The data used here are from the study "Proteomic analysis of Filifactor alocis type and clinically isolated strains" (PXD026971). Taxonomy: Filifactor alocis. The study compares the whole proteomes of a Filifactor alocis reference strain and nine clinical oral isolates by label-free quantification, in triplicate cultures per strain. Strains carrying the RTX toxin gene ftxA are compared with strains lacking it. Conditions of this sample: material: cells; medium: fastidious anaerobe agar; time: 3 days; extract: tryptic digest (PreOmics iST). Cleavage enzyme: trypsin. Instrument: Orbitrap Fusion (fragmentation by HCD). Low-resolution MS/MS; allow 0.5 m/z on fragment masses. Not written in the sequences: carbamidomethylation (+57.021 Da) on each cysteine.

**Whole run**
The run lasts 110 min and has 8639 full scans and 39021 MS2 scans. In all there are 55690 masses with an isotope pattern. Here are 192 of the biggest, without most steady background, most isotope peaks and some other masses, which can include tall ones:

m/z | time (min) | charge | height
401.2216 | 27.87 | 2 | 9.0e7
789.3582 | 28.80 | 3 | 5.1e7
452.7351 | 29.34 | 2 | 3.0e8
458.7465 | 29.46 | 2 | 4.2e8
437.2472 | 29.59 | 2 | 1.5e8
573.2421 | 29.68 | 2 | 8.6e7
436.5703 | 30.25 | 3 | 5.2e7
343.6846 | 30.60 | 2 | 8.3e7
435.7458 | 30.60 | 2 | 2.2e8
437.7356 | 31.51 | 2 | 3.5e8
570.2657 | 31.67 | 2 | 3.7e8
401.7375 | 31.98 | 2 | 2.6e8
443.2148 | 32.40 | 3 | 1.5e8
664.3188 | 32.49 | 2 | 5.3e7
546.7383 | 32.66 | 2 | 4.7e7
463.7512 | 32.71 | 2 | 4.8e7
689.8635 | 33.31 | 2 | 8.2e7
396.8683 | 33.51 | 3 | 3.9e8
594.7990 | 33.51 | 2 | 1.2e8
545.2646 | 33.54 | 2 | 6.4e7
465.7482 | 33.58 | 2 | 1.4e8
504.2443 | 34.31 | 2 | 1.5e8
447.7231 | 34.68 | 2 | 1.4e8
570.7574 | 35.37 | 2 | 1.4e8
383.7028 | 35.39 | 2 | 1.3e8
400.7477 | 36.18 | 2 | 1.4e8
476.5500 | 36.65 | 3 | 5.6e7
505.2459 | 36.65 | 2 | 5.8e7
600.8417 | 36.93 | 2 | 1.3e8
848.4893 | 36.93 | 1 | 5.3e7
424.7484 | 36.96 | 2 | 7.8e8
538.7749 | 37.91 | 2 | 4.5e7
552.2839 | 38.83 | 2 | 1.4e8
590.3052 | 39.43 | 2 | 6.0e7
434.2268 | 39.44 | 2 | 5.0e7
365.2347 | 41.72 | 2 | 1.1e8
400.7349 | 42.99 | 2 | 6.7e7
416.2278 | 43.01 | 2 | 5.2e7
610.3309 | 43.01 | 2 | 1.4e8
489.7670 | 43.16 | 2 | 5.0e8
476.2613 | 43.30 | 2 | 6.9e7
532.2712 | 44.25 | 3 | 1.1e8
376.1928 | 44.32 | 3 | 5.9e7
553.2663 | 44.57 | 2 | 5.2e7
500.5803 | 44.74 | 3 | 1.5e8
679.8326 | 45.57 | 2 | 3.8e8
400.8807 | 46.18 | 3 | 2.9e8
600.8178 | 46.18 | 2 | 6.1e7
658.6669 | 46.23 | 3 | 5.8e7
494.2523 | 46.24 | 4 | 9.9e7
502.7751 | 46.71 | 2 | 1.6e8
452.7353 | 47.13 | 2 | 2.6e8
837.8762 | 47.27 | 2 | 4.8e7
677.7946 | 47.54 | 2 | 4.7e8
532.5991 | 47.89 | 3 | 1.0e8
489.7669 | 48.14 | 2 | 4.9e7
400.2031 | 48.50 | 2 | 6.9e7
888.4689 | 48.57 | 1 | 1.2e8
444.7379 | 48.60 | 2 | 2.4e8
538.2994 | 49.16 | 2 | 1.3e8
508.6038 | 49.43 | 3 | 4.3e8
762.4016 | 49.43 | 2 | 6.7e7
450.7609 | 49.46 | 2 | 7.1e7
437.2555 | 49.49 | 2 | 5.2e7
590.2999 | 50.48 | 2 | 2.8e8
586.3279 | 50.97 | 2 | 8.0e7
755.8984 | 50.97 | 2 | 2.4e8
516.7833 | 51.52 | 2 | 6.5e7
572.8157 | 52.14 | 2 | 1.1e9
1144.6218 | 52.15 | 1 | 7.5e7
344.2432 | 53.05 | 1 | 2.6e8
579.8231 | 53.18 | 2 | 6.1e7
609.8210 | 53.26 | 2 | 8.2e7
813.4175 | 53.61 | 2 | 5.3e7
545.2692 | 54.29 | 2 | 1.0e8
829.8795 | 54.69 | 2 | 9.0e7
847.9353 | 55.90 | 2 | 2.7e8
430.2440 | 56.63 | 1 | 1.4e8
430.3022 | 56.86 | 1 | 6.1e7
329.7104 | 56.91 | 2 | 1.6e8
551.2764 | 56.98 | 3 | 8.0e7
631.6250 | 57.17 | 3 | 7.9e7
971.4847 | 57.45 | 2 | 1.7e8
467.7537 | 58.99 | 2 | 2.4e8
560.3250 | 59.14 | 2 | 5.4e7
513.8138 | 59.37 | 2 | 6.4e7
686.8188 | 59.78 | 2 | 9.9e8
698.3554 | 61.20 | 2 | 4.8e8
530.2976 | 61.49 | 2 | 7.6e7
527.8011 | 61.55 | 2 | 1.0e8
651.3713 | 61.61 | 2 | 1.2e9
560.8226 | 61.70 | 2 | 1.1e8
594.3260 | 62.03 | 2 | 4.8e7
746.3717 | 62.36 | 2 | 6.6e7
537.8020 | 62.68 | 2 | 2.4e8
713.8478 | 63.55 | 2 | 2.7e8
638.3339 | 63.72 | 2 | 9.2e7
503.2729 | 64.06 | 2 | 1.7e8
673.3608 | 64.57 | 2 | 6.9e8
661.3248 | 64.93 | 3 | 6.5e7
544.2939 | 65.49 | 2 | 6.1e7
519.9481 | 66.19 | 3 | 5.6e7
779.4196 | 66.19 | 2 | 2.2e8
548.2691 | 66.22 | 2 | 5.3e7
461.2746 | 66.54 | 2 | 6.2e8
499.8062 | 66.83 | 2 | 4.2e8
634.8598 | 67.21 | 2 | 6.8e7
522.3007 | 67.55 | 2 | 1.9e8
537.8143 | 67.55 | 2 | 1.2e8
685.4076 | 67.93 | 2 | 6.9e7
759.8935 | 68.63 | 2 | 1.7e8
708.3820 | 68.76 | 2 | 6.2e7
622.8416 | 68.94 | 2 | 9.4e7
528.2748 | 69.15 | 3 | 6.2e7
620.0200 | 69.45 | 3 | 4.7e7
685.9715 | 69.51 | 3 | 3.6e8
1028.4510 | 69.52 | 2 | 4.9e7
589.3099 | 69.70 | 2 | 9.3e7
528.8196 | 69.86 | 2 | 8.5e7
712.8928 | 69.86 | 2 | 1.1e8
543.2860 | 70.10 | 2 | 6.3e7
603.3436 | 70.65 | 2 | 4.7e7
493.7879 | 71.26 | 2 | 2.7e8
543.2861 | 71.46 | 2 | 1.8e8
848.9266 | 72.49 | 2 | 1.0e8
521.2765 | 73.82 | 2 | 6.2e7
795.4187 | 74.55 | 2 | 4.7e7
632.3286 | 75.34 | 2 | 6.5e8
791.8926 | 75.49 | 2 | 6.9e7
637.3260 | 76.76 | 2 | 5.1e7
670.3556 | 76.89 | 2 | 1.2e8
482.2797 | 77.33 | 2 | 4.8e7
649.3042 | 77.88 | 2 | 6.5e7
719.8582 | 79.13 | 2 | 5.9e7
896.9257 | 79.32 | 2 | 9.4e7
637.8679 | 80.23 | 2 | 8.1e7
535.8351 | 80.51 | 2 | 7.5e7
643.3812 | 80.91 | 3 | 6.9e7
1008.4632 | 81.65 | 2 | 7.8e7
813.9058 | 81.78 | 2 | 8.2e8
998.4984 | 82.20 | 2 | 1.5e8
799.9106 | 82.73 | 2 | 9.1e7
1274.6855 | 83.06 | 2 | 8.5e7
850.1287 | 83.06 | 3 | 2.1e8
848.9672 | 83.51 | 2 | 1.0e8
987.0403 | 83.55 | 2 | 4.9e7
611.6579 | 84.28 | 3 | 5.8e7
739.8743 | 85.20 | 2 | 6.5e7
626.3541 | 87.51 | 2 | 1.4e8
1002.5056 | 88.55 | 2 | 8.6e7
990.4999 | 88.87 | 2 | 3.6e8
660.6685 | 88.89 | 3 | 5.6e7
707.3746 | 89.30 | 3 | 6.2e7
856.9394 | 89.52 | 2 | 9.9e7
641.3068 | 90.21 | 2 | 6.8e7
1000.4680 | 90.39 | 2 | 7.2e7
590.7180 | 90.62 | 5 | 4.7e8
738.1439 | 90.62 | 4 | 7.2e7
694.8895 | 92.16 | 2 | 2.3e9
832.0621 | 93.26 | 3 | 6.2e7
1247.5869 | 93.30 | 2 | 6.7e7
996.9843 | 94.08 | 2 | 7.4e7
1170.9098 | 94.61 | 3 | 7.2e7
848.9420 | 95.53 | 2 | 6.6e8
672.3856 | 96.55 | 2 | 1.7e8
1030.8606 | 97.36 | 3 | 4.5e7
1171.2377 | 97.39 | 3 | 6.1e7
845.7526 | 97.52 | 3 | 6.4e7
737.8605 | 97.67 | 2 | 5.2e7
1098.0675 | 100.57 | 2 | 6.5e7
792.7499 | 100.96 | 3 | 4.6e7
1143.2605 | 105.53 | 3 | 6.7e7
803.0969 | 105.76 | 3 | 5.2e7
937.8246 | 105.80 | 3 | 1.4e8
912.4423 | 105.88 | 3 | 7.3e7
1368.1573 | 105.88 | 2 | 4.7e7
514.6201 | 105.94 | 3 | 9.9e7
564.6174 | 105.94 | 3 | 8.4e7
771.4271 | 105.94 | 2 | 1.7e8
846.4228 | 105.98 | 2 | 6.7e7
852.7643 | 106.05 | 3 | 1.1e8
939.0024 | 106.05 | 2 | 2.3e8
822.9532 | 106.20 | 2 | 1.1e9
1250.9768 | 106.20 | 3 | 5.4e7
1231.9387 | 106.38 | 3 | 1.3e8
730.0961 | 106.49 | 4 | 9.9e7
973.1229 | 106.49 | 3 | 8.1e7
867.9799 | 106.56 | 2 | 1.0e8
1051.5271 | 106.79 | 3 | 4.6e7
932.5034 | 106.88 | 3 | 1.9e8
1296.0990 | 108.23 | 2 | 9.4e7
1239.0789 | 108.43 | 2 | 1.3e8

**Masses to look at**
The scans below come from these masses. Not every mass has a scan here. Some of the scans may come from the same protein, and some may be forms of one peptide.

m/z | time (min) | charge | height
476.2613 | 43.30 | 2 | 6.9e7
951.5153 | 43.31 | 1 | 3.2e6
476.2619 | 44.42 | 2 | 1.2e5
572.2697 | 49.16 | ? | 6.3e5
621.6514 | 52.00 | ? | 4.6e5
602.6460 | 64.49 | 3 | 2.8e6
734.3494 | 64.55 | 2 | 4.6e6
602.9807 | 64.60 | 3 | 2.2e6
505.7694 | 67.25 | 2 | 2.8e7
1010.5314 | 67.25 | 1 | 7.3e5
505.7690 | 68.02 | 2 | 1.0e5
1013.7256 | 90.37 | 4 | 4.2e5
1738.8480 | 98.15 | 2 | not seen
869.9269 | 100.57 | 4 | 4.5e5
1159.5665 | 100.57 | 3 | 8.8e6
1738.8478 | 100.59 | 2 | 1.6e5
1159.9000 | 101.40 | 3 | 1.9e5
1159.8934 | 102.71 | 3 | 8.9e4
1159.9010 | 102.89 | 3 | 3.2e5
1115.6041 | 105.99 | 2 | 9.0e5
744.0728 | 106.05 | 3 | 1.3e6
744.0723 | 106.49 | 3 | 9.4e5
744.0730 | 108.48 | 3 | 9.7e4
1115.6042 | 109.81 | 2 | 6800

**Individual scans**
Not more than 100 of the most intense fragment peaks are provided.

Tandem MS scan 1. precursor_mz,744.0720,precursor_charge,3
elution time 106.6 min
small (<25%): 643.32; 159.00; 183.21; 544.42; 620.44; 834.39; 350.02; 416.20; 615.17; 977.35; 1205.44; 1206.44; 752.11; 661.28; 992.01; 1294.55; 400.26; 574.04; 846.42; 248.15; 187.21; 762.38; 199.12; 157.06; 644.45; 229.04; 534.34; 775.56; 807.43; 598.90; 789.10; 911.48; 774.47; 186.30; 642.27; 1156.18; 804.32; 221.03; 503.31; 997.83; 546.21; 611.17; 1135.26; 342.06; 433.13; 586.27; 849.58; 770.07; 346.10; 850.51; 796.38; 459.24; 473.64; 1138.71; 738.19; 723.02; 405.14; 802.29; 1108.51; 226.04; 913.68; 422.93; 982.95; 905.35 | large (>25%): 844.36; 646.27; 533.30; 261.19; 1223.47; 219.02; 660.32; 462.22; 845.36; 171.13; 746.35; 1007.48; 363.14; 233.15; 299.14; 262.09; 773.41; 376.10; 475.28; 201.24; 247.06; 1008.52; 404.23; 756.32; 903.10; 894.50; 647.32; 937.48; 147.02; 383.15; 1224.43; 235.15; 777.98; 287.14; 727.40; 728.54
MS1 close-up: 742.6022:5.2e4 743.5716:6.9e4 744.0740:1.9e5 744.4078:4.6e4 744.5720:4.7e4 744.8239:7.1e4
What each peak is: y1 at 147.02, a2 at 233.15, b2 at 261.19, y2 at 262.09, y3 at 363.14, y8(2+) at 422.93, y4 at 462.22, b4 at 475.28, y5 at 533.30, y5+i at 534.34, b6-H2O at 642.27, b6-NH3 at 643.32, y6 at 646.27, y6+i at 647.32, b6 at 660.32, b6+i at 661.28, y7-H2O at 727.40, precursor-H2O(3+) at 738.19, b7 at 773.41, b7+i at 774.47, y8 at 844.36, y8+i at 845.36, b15(2+) at 849.58, y9 or b9 at 1007.48, y10 at 1108.51, y11 or b11 at 1223.47, y12 at 1294.55
Rank 1: IFITNAIYADTYVVIAVTDK
Estimated probability: 0.99
Protein: Acyl-CoA dehydrogenase, C-terminal domain protein (HMPREF0389_00744, D6GPX1)

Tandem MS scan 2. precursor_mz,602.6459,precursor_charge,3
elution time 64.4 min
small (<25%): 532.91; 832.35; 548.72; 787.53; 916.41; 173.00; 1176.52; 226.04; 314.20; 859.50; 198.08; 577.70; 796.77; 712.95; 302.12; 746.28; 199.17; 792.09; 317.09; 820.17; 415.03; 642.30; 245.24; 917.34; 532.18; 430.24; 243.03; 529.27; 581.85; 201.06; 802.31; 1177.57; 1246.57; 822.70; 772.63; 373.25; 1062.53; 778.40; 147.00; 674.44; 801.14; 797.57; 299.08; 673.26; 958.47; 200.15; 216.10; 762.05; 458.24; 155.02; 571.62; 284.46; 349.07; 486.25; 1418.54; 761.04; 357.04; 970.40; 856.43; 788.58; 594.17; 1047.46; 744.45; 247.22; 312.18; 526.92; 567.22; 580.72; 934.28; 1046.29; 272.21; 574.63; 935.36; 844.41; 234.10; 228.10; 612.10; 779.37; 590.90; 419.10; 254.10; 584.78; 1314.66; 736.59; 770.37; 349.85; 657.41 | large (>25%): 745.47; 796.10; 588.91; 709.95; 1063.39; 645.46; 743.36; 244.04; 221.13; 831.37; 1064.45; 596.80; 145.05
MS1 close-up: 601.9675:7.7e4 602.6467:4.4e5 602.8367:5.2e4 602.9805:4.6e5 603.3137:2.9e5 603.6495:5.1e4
What each peak is: b2 at 145.05, y1 at 147.00, b3-H2O at 198.08, b3 at 216.10, y2 at 244.04, b4-H2O at 299.08, b4 at 317.09, y8(2+) at 532.18, b11(2+) at 567.22, y9(2+) at 588.91, precursor-H2O(3+) at 596.80, y10(2+) at 645.46, y5 at 673.26, y11(2+) at 709.95, b8 at 743.36, b8+i at 744.45, y12(2+) at 745.47, y6-NH3 at 770.37, y13(2+) at 796.10, y14(2+) at 831.37, y7 at 916.41, y7+i at 917.34, y8 at 1063.39, y8+i at 1064.45, y9 at 1176.52, y9+i at 1177.57
Rank 1: GSATAELIFENCRIPK
Estimated probability: 0.99
Protein: Acyl-CoA dehydrogenase, C-terminal domain protein (HMPREF0389_00744, D6GPX1)

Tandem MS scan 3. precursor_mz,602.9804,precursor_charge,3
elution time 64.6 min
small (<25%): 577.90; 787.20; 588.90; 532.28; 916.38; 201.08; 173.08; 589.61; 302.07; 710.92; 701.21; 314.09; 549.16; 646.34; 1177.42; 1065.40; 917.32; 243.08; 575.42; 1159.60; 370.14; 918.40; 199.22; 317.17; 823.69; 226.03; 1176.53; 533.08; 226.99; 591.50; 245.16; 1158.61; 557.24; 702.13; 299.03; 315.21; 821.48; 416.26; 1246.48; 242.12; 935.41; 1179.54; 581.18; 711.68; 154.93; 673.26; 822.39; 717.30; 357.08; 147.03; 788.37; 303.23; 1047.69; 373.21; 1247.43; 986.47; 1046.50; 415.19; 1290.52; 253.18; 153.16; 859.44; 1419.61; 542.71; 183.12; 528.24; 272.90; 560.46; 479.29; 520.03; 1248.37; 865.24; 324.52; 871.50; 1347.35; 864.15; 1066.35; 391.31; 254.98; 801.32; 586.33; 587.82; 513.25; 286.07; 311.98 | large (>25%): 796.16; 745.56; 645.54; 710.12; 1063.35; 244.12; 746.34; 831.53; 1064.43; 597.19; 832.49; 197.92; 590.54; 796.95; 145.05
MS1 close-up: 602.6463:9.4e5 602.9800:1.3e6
What each peak is: b2 at 145.05, y1 at 147.03, b3-H2O at 197.92, y2-H2O at 226.03, y2 at 244.12, b4-H2O at 299.03, b4 at 317.17, y3 at 357.08, b5-H2O at 370.14, y4 at 513.25, y8(2+) at 532.28, y9(2+) at 588.90, y10(2+) at 645.54, y5 at 673.26, y11(2+) at 710.12, y12(2+) at 745.56, y13(2+) at 796.16, y14(2+) at 831.53, y7 at 916.38, y7+i at 917.32, y8 at 1063.35, y8+i at 1064.43, y9 at 1176.53
Rank 1: GSATAELIFENCRIPK via the M+1 peak
Estimated probability: 0.99
Protein: Acyl-CoA dehydrogenase, C-terminal domain protein (HMPREF0389_00744, D6GPX1)

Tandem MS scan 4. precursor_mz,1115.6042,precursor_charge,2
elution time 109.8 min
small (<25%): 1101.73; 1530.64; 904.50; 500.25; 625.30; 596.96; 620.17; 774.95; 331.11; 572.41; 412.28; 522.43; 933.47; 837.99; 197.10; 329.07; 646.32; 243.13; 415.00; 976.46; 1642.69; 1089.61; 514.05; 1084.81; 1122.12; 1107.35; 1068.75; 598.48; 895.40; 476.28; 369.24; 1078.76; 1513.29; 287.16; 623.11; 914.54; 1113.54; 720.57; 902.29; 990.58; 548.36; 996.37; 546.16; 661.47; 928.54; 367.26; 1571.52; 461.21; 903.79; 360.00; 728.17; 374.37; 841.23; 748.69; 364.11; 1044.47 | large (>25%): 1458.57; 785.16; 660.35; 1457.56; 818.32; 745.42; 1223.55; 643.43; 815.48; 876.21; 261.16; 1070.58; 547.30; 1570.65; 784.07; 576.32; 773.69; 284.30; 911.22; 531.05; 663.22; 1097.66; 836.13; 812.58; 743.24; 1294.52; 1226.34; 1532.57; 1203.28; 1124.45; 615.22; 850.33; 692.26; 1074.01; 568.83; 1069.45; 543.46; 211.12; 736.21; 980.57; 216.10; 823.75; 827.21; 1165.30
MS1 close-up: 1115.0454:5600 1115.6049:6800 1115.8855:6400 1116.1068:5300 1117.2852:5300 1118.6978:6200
The same neutral mass as scan 1, in a different charge state, but 3 min later. The peaks in common include scan 1's b2, b6, y6 and y12.
What each peak is: b2-H2O at 243.13, b2 at 261.16, b3 at 374.37, b6-NH3 at 643.43, y6 at 646.32, b6 at 660.35, b6+i at 661.47, y7 at 745.42, b9-NH3 or y9-NH3 at 990.58, y11 or b11 at 1223.55, y12 at 1294.52, y13 at 1457.56, y14 at 1570.65, y14+i at 1571.52
Rank 1: IFITNAIYADTYVVIAVTDK
Estimated probability: 0.90
Protein: Acyl-CoA dehydrogenase, C-terminal domain protein (HMPREF0389_00744, D6GPX1)

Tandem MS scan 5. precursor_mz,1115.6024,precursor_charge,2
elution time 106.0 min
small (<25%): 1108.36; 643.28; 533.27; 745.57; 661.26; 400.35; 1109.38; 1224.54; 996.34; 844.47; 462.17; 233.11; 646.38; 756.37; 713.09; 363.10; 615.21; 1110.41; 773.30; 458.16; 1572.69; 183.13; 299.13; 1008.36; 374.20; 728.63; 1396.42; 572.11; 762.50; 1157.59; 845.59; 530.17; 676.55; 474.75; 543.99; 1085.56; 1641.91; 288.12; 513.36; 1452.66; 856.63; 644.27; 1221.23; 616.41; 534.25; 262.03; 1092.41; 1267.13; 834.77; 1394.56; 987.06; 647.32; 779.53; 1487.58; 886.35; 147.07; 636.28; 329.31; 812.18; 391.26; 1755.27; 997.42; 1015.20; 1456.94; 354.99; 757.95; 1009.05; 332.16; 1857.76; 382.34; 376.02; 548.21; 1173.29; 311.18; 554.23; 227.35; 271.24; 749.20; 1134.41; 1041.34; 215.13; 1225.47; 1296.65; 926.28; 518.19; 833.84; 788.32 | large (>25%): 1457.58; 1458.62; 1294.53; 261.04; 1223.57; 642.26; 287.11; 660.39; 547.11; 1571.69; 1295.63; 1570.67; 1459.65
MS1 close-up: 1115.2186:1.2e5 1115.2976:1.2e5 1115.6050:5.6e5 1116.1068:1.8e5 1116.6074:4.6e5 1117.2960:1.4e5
The same precursor as scan 4, but 4 min earlier. The peaks in common include scan 4's b2, b3, b6, y6, y12, y13 and y14.
What each peak is: y1 at 147.07, a2 at 233.11, b2 at 261.04, y3 at 363.10, b3 at 374.20, y4 at 462.17, y5 at 533.27, y5+i at 534.25, b5-NH3 at 572.11, b6-H2O at 642.26, y6 at 646.38, y6+i at 647.32, b6 at 660.39, y7 or a7 at 745.57, b7-NH3 at 756.37, b7 at 773.30, y8 at 844.47, y10 at 1108.36, y10+i at 1109.38, y11 at 1223.57, y11+i at 1224.54, y12 at 1294.53, y12+i at 1295.63, y13 at 1457.58, y13+i at 1458.62, y14 at 1570.67, y14+i at 1571.69, y15 at 1641.91
Rank 1: IFITNAIYADTYVVIAVTDK
Estimated probability: 0.99
Protein: Acyl-CoA dehydrogenase, C-terminal domain protein (HMPREF0389_00744, D6GPX1)

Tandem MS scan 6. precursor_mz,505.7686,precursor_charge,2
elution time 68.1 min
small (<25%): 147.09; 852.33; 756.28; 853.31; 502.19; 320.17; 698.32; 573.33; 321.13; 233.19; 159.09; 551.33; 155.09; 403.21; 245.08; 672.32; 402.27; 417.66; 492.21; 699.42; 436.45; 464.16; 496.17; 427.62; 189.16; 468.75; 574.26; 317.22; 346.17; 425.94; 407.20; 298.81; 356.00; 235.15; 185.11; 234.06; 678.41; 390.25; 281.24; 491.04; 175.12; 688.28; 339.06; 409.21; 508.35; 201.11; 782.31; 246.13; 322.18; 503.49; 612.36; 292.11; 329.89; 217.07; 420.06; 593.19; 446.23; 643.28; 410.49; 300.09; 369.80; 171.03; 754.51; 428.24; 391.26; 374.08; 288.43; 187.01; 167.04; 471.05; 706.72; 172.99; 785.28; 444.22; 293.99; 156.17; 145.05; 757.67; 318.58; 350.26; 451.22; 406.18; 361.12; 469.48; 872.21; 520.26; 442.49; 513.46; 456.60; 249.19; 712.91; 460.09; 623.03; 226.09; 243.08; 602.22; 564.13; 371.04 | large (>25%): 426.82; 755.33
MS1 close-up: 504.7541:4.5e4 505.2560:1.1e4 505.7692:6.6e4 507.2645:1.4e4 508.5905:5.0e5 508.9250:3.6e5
What each peak is: y1 at 147.09, b2 at 159.09, y3 at 317.22, y8(2+) at 426.82, y4-H2O at 446.23, y4 at 464.16, y5 at 551.33, y6 at 698.32, y6+i at 699.42, y7 at 755.33, y7+i at 756.28, y8 at 852.33, y8+i at 853.31
Rank 1: GTPGFSFGLK
Estimated probability: 0.99
Protein: Acyl-CoA dehydrogenase, C-terminal domain protein (HMPREF0389_00744, D6GPX1)

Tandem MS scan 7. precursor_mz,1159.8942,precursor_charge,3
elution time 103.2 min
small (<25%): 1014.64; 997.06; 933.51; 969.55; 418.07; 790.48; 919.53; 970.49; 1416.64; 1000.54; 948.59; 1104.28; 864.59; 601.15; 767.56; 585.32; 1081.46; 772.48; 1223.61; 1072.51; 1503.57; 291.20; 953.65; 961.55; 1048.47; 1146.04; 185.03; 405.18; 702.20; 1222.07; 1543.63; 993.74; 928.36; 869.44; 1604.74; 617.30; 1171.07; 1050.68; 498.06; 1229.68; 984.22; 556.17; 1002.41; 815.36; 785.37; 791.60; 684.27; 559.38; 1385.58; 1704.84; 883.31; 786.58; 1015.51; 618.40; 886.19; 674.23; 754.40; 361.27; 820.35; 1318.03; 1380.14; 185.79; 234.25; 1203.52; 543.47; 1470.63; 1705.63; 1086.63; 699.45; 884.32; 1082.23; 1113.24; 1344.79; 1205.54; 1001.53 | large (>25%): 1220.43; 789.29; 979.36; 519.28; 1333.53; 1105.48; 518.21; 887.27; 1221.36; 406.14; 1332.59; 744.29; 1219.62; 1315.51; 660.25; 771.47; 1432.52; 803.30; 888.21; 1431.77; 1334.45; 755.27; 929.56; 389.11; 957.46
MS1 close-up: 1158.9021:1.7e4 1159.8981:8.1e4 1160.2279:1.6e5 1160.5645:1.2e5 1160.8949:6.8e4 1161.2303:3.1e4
What each peak is: y3 at 291.20, b4 at 389.11, y4 at 406.14, y5 at 519.28, b7 at 660.25, b8 at 789.29, b8+i at 790.48, y15(2+) at 803.30, b19(2+) at 887.27, b20-H2O(2+) at 928.36, y8 at 933.51, b10 at 1000.54, b10+i at 1001.53, b22-H2O(2+) at 1014.64, y9 at 1048.47, y10 at 1105.48, y11 at 1220.43, y11+i at 1221.36, y12-H2O at 1315.51, y12 at 1333.53, y12+i at 1334.45, y13 at 1432.52, y14 at 1503.57, b17 at 1543.63, y15 at 1604.74
Rank 1: LGAFGLTEPNAGTDAAGQTTTAVLDGDEWVLN[Deamidated]GSK
Estimated probability: 0.95
Protein: Acyl-CoA dehydrogenase, C-terminal domain protein (HMPREF0389_00744, D6GPX1)

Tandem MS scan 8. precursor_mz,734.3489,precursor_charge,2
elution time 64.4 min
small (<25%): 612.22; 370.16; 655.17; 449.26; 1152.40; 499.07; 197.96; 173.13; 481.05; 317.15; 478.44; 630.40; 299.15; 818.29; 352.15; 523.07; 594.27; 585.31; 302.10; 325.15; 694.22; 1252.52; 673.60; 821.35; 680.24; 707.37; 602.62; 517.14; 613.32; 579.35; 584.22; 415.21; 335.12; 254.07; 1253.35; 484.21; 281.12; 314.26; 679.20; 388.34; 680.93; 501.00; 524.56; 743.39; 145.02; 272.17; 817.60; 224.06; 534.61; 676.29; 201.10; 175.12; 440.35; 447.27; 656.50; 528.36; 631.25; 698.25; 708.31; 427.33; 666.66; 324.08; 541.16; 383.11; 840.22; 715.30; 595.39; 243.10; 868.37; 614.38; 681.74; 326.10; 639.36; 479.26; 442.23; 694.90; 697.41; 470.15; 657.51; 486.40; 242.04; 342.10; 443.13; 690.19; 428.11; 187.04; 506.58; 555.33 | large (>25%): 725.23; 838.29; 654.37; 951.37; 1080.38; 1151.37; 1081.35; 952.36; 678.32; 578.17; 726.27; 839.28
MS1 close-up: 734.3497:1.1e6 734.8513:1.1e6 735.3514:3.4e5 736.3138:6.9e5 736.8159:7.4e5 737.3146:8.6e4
Relative to scan 2, this peptide measures about 338.23 Da lighter. Shared peaks include that scan's b2, b4 and b8. Moved by the same mass: scan 2's y5 to 335.12 (y2 here), y7 to 578.17 (y4 here), y9 to 838.29 (y6 here).
What each peak is: b2 at 145.02, y1 at 175.12, b3-H2O at 197.96, b4-H2O at 299.15, b4 at 317.15, y2 at 335.12, b5-H2O at 370.16, y3 at 449.26, b6-H2O at 499.07, b6 at 517.14, y4 at 578.17, y4+i at 579.35, b7-H2O at 612.22, b7-H2O+i at 613.32, b7 at 630.40, b7+i at 631.25, b8 at 743.39, y6-NH3 at 821.35, y6 at 838.29, y6+i at 839.28, y7 at 951.37, y7+i at 952.36, y8 at 1080.38, y8+i at 1081.35, y9 at 1151.37, y9+i at 1152.40, y10 at 1252.52, y10+i at 1253.35
Rank 1: GSATAELIFENCR
Estimated probability: 0.99
Protein: Acyl-CoA dehydrogenase, C-terminal domain protein (HMPREF0389_00744, D6GPX1)

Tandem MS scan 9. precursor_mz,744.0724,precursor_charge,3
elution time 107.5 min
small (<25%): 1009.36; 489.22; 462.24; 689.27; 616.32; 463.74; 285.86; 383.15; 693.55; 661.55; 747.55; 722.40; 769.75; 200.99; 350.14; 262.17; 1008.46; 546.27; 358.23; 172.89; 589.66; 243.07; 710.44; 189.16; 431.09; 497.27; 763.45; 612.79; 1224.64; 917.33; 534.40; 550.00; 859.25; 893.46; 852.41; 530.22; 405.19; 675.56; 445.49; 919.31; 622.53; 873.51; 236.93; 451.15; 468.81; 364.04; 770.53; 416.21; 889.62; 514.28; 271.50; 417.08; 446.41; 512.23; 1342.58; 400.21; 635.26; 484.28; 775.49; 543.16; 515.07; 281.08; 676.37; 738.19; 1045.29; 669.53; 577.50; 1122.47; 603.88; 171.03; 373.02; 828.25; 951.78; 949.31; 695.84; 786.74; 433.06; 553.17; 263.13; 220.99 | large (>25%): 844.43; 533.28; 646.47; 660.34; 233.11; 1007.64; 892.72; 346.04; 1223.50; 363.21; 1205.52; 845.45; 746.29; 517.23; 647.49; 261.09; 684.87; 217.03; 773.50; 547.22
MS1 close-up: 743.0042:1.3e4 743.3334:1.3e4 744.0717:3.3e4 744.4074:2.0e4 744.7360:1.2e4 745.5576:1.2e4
Same precursor as scan 1. Recurring here: that scan's b2, b6, b7, y3, y4, y5, y6 and y8.
What each peak is: a2 at 233.11, b2 at 261.09, a3 at 346.04, y3 at 363.21, y4 at 462.24, y5 at 533.28, y5+i at 534.40, y11(2+) or b11(2+) at 612.79, y6 at 646.47, y6+i at 647.49, b6 at 660.34, precursor-H2O(3+) at 738.19, b7 at 773.50, y8 at 844.43, y8+i at 845.45, y9 or b9 at 1007.64, b10 at 1122.47, y11 or b11 at 1223.50
Rank 1: IFITNAIYADTYVVIAVTDK
Estimated probability: 0.99
Protein: Acyl-CoA dehydrogenase, C-terminal domain protein (HMPREF0389_00744, D6GPX1)

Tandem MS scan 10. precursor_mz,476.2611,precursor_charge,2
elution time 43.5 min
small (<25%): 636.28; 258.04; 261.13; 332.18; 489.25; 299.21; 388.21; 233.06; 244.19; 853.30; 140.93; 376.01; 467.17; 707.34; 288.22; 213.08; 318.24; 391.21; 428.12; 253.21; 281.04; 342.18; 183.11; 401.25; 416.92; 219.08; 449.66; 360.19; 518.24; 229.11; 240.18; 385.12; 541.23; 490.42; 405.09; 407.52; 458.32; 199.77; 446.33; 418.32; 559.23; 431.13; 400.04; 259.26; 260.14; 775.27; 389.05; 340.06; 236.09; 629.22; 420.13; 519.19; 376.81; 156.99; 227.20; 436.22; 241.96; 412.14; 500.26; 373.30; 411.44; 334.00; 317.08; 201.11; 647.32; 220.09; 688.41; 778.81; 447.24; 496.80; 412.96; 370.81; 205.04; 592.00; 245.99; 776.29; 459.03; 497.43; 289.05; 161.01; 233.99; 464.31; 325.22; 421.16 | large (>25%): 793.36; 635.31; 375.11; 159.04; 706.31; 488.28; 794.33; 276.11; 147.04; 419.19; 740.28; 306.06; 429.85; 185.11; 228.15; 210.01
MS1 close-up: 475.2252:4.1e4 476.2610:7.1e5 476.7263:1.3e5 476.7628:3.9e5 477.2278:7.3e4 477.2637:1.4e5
What each peak is: b2-H2O at 140.93, y1 at 147.04, b2 at 159.04, b3 at 245.99, y2-H2O at 258.04, y2 at 276.11, b4 at 317.08, y5(2+) at 318.24, y3 at 375.11, y3+i at 376.01, precursor-H2O(2+) at 467.17, y4 at 488.28, y4+i at 489.25, b6-H2O at 559.23, y5 at 635.31, y5+i at 636.28, y6-H2O at 688.41, y6 at 706.31, y6+i at 707.34, y7 at 793.36, y7+i at 794.33
Rank 1: GTSAFIVEK
Estimated probability: 0.99
Protein: Acyl-CoA dehydrogenase, C-terminal domain protein (HMPREF0389_00744, D6GPX1)

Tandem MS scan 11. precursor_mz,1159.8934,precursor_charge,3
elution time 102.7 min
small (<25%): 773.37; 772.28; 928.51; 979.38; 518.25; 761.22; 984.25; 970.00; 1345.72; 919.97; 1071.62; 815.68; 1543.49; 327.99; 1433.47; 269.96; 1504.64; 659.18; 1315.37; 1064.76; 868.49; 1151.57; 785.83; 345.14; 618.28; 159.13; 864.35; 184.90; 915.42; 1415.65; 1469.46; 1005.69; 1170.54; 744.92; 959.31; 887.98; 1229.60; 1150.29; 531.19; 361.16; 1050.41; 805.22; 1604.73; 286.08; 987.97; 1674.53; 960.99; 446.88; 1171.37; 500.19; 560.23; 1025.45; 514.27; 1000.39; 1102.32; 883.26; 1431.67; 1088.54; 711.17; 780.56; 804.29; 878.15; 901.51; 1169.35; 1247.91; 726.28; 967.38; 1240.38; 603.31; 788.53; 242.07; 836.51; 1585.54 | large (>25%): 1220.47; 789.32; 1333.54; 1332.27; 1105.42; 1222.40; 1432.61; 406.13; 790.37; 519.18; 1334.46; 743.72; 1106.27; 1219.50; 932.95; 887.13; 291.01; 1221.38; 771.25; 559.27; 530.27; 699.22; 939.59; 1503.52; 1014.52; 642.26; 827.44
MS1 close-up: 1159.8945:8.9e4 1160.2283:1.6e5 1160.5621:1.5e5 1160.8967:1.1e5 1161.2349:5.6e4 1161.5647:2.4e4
Same precursor as scan 7. Recurring here: that scan's y4, y5, y10, y11, y12, y13, y14 and y15.
What each peak is: imm. W at 159.13, b3 at 242.07, y3 at 291.01, a4 at 361.16, y4 at 406.13, y5 at 519.18, b6 at 559.27, b6+i at 560.23, y6 at 618.28, b7-H2O at 642.26, b8 at 789.32, b8+i at 790.37, y7 at 804.29, b18-H2O(2+) at 827.44, b18(2+) at 836.51, b19(2+) at 887.13, y8-H2O at 915.42, b20-H2O(2+) at 928.51, b10 at 1000.39, b22-H2O(2+) at 1014.52, y10 at 1105.42, y10+i at 1106.27, y11 at 1220.47, y11+i at 1221.38, b13 at 1229.60, y12 at 1333.54, y12+i at 1334.46, b15 at 1415.65, y13 at 1432.61, y13+i at 1433.47, y14 at 1503.52, y14+i at 1504.64, y15 at 1604.73
Rank 1: LGAFGLTEPNAGTDAAGQTTTAVLDGDEWVLN[Deamidated]GSK
Estimated probability: 0.98
Protein: Acyl-CoA dehydrogenase, C-terminal domain protein (HMPREF0389_00744, D6GPX1)

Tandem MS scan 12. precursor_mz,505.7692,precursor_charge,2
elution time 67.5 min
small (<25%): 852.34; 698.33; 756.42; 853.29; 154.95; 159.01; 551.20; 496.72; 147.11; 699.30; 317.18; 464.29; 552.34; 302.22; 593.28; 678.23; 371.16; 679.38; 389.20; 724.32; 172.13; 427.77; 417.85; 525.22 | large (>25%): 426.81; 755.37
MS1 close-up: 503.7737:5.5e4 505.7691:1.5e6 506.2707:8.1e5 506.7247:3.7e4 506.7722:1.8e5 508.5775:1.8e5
Same precursor as scan 6. The peaks in common include scan 6's y1, y3, y4, y5, y6, y7, y8 and y8(2+).
What each peak is: y1 at 147.11, b2 at 159.01, y3 at 317.18, y8(2+) at 426.81, y4 at 464.29, precursor-H2O(2+) at 496.72, y5 at 551.20, y5+i at 552.34, y6 at 698.33, y6+i at 699.30, y7 at 755.37, y7+i at 756.42, y8 at 852.34, y8+i at 853.29
Rank 1: GTPGFSFGLK
Estimated probability: 0.99
Protein: Acyl-CoA dehydrogenase, C-terminal domain protein (HMPREF0389_00744, D6GPX1)

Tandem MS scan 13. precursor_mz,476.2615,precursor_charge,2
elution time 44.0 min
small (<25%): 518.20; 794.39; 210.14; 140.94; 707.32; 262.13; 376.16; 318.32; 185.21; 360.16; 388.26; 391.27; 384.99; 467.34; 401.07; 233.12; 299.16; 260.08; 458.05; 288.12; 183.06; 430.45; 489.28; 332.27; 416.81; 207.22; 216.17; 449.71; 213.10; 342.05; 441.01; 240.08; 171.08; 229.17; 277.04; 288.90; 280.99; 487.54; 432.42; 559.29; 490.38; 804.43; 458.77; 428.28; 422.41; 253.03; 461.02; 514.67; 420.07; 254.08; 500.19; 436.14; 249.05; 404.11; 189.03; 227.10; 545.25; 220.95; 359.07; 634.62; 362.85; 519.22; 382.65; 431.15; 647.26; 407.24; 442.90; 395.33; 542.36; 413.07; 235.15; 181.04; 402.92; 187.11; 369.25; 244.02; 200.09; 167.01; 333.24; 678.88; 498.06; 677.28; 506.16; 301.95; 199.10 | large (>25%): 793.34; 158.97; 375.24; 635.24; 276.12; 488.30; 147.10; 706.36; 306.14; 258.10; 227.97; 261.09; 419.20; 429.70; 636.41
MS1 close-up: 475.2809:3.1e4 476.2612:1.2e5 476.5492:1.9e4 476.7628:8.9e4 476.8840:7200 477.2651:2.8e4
The same precursor as scan 10 and at about the same time. Recurring here: that scan's y1, y2, y3, y4, y5, y5(2+), y6 and y7.
What each peak is: b2-H2O at 140.94, y1 at 147.10, b2 at 158.97, b3-H2O at 227.97, y2-H2O at 258.10, y2 at 276.12, b4-H2O at 299.16, y5(2+) at 318.32, y3 at 375.24, y3+i at 376.16, precursor-H2O(2+) at 467.34, y4 at 488.30, y4+i at 489.28, b6-H2O at 559.29, y5 at 635.24, y5+i at 636.41, y6 at 706.36, y6+i at 707.32, y7 at 793.34, y7+i at 794.39
Rank 1: GTSAFIVEK
Estimated probability: 0.99
Protein: Acyl-CoA dehydrogenase, C-terminal domain protein (HMPREF0389_00744, D6GPX1)

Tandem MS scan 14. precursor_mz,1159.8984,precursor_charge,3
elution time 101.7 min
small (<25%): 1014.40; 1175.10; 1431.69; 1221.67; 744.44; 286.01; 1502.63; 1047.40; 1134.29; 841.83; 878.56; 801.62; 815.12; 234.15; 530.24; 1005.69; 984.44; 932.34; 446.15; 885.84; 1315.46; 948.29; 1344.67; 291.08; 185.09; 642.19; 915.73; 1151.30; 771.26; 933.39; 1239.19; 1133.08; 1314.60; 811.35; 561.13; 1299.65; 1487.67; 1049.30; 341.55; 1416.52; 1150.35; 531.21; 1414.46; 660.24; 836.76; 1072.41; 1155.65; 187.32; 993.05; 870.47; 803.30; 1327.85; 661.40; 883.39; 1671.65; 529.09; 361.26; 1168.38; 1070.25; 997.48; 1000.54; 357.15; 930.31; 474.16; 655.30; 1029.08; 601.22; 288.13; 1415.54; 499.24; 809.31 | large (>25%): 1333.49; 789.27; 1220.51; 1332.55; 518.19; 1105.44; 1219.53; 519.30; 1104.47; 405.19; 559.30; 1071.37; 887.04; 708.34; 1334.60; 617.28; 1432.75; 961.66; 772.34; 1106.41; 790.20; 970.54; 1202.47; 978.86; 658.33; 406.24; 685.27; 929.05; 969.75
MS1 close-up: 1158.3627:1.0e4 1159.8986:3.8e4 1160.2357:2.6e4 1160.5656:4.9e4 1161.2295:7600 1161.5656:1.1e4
What each peak is: y2 at 234.15, y3 at 291.08, y4 at 405.19, b5 at 446.15, y5 at 518.19, b6 at 559.30, y6 at 617.28, b7 at 660.24, b15(2+) at 708.34, b17(2+) at 772.34, b8 at 789.27, b8+i at 790.20, y7 at 803.30, b19(2+) at 887.04, y8 at 932.34, b21-H2O(2+) at 978.86, b10 at 1000.54, b22-H2O(2+) at 1014.40, y9 at 1047.40, b11 at 1071.37, b11+i at 1072.41, y10 at 1104.47, y23(2+) at 1175.10, y11-NH3 at 1202.47, y11 at 1219.53, y25(2+) at 1239.19, y12-H2O at 1314.60, y12 at 1332.55, b14 or y27(2+) at 1344.67, y13 at 1431.69, y14 at 1502.63, b18 at 1671.65
Rank 1: LGAFGLTEPNAGTDAAGQTTTAVLDGDEWVLNGSK via the M+1 peak
Estimated probability: 0.85
Competing matches: something unlisted - 0.15
Protein: Acyl-CoA dehydrogenase, C-terminal domain protein (HMPREF0389_00744, D6GPX1)

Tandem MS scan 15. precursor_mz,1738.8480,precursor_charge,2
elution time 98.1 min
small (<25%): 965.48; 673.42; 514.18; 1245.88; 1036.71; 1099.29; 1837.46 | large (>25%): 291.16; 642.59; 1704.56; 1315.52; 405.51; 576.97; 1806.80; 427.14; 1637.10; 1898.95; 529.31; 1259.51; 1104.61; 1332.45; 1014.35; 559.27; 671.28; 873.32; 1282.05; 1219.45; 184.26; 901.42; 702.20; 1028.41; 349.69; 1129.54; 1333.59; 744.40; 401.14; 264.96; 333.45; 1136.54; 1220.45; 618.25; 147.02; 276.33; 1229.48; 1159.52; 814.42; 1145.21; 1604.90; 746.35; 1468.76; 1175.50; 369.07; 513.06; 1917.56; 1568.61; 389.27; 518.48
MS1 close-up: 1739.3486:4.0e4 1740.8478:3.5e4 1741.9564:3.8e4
Compared with scan 11, the neutral mass is about 0.98 Da lighter. The peaks in common include that scan's b6, b13 and y3.
What each peak is: y1 at 147.02, y3 at 291.16, b4 at 389.27, y5 at 518.48, b6 at 559.27, y10 at 1104.61, y23(2+) at 1175.50, y11 at 1219.45, y11+i at 1220.45, b13 at 1229.48, y12 at 1332.45, y12+i at 1333.59, b16-H2O at 1468.76, y16 at 1704.56
Rank 1: LGAFGLTEPNAGTDAAGQTTTAVLDGDEWVLNGSK
Estimated probability: 0.90
Protein: Acyl-CoA dehydrogenase, C-terminal domain protein (HMPREF0389_00744, D6GPX1)

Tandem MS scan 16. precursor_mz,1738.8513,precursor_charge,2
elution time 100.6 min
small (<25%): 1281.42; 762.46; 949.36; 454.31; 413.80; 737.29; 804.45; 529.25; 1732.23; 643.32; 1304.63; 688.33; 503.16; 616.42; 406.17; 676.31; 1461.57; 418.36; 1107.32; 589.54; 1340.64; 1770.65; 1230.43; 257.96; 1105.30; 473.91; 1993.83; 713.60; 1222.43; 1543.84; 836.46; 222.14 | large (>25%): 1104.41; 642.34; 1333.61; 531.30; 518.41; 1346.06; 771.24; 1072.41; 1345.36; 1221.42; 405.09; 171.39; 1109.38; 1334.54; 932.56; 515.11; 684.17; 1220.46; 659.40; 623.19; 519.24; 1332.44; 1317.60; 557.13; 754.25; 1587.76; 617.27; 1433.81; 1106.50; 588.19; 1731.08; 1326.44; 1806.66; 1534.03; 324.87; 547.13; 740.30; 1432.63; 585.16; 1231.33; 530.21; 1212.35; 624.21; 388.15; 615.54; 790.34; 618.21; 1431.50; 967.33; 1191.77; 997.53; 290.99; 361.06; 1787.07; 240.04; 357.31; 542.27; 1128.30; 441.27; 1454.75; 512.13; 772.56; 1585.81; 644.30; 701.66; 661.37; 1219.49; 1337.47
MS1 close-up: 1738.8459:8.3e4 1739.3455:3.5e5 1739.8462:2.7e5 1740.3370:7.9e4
Same precursor as scan 15, but 2 min later. Shared peaks include scan 15's y3, y5, y10, y11 and y12.
What each peak is: y3 at 290.99, a4 at 361.06, y4 at 405.09, a5 at 418.36, y5 at 518.41, y6 at 617.27, b7-H2O at 642.34, b7-H2O+i at 643.32, y8 at 932.56, y18(2+) at 967.33, y10 at 1104.41, y10+i at 1105.30, y11 at 1219.49, y12 at 1332.44, y13 at 1431.50, y13+i at 1432.63, b17 at 1543.84, y15-H2O at 1585.81
Rank 1: LGAFGLTEPNAGTDAAGQTTTAVLDGDEWVLNGSK
Estimated probability: 0.90
Protein: Acyl-CoA dehydrogenase, C-terminal domain protein (HMPREF0389_00744, D6GPX1)

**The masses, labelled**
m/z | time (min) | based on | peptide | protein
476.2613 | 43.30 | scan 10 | GTSAFIVEK | Acyl-CoA dehydrogenase, C-terminal domain protein (D6GPX1)
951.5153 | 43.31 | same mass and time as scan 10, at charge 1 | GTSAFIVEK | Acyl-CoA dehydrogenase, C-terminal domain protein (D6GPX1)
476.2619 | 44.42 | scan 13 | GTSAFIVEK | Acyl-CoA dehydrogenase, C-terminal domain protein (D6GPX1)
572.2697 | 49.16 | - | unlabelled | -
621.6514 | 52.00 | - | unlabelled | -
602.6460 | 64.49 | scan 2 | GSATAELIFENCRIPK | Acyl-CoA dehydrogenase, C-terminal domain protein (D6GPX1)
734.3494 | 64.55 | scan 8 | GSATAELIFENCR | Acyl-CoA dehydrogenase, C-terminal domain protein (D6GPX1)
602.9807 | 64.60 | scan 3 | GSATAELIFENCRIPK via the M+1 peak | Acyl-CoA dehydrogenase, C-terminal domain protein (D6GPX1)
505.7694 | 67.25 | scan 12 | GTPGFSFGLK | Acyl-CoA dehydrogenase, C-terminal domain protein (D6GPX1)
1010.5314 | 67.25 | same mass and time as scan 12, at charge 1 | GTPGFSFGLK | Acyl-CoA dehydrogenase, C-terminal domain protein (D6GPX1)
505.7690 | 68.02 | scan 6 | GTPGFSFGLK | Acyl-CoA dehydrogenase, C-terminal domain protein (D6GPX1)
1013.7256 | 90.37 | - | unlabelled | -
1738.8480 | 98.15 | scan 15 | LGAFGLTEPNAGTDAAGQTTTAVLDGDEWVLNGSK | Acyl-CoA dehydrogenase, C-terminal domain protein (D6GPX1)
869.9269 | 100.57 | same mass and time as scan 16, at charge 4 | LGAFGLTEPNAGTDAAGQTTTAVLDGDEWVLNGSK | Acyl-CoA dehydrogenase, C-terminal domain protein (D6GPX1)
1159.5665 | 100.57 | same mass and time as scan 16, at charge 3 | LGAFGLTEPNAGTDAAGQTTTAVLDGDEWVLNGSK | Acyl-CoA dehydrogenase, C-terminal domain protein (D6GPX1)
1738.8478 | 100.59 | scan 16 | LGAFGLTEPNAGTDAAGQTTTAVLDGDEWVLNGSK | Acyl-CoA dehydrogenase, C-terminal domain protein (D6GPX1)
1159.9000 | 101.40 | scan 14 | LGAFGLTEPNAGTDAAGQTTTAVLDGDEWVLNGSK via the M+1 peak | Acyl-CoA dehydrogenase, C-terminal domain protein (D6GPX1)
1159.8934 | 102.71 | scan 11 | LGAFGLTEPNAGTDAAGQTTTAVLDGDEWVLN[Deamidated]GSK | Acyl-CoA dehydrogenase, C-terminal domain protein (D6GPX1)
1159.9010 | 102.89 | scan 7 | LGAFGLTEPNAGTDAAGQTTTAVLDGDEWVLN[Deamidated]GSK | Acyl-CoA dehydrogenase, C-terminal domain protein (D6GPX1)
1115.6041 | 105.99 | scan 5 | IFITNAIYADTYVVIAVTDK | Acyl-CoA dehydrogenase, C-terminal domain protein (D6GPX1)
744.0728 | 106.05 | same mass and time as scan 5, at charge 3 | IFITNAIYADTYVVIAVTDK | Acyl-CoA dehydrogenase, C-terminal domain protein (D6GPX1)
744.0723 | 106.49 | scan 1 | IFITNAIYADTYVVIAVTDK | Acyl-CoA dehydrogenase, C-terminal domain protein (D6GPX1)
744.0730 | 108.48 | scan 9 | IFITNAIYADTYVVIAVTDK | Acyl-CoA dehydrogenase, C-terminal domain protein (D6GPX1)
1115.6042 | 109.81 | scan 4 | IFITNAIYADTYVVIAVTDK | Acyl-CoA dehydrogenase, C-terminal domain protein (D6GPX1)

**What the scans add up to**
- Scans 1, 2, 3, 4, 5, 6, 7, 8, 9, 10, 11, 12, 13, 14, 15 and 16: 6 peptides of Acyl-CoA dehydrogenase, C-terminal domain protein (HMPREF0389_00744, D6GPX1). These scans cover residues 120-174, 180-198 and 206-221 of its 379 residues.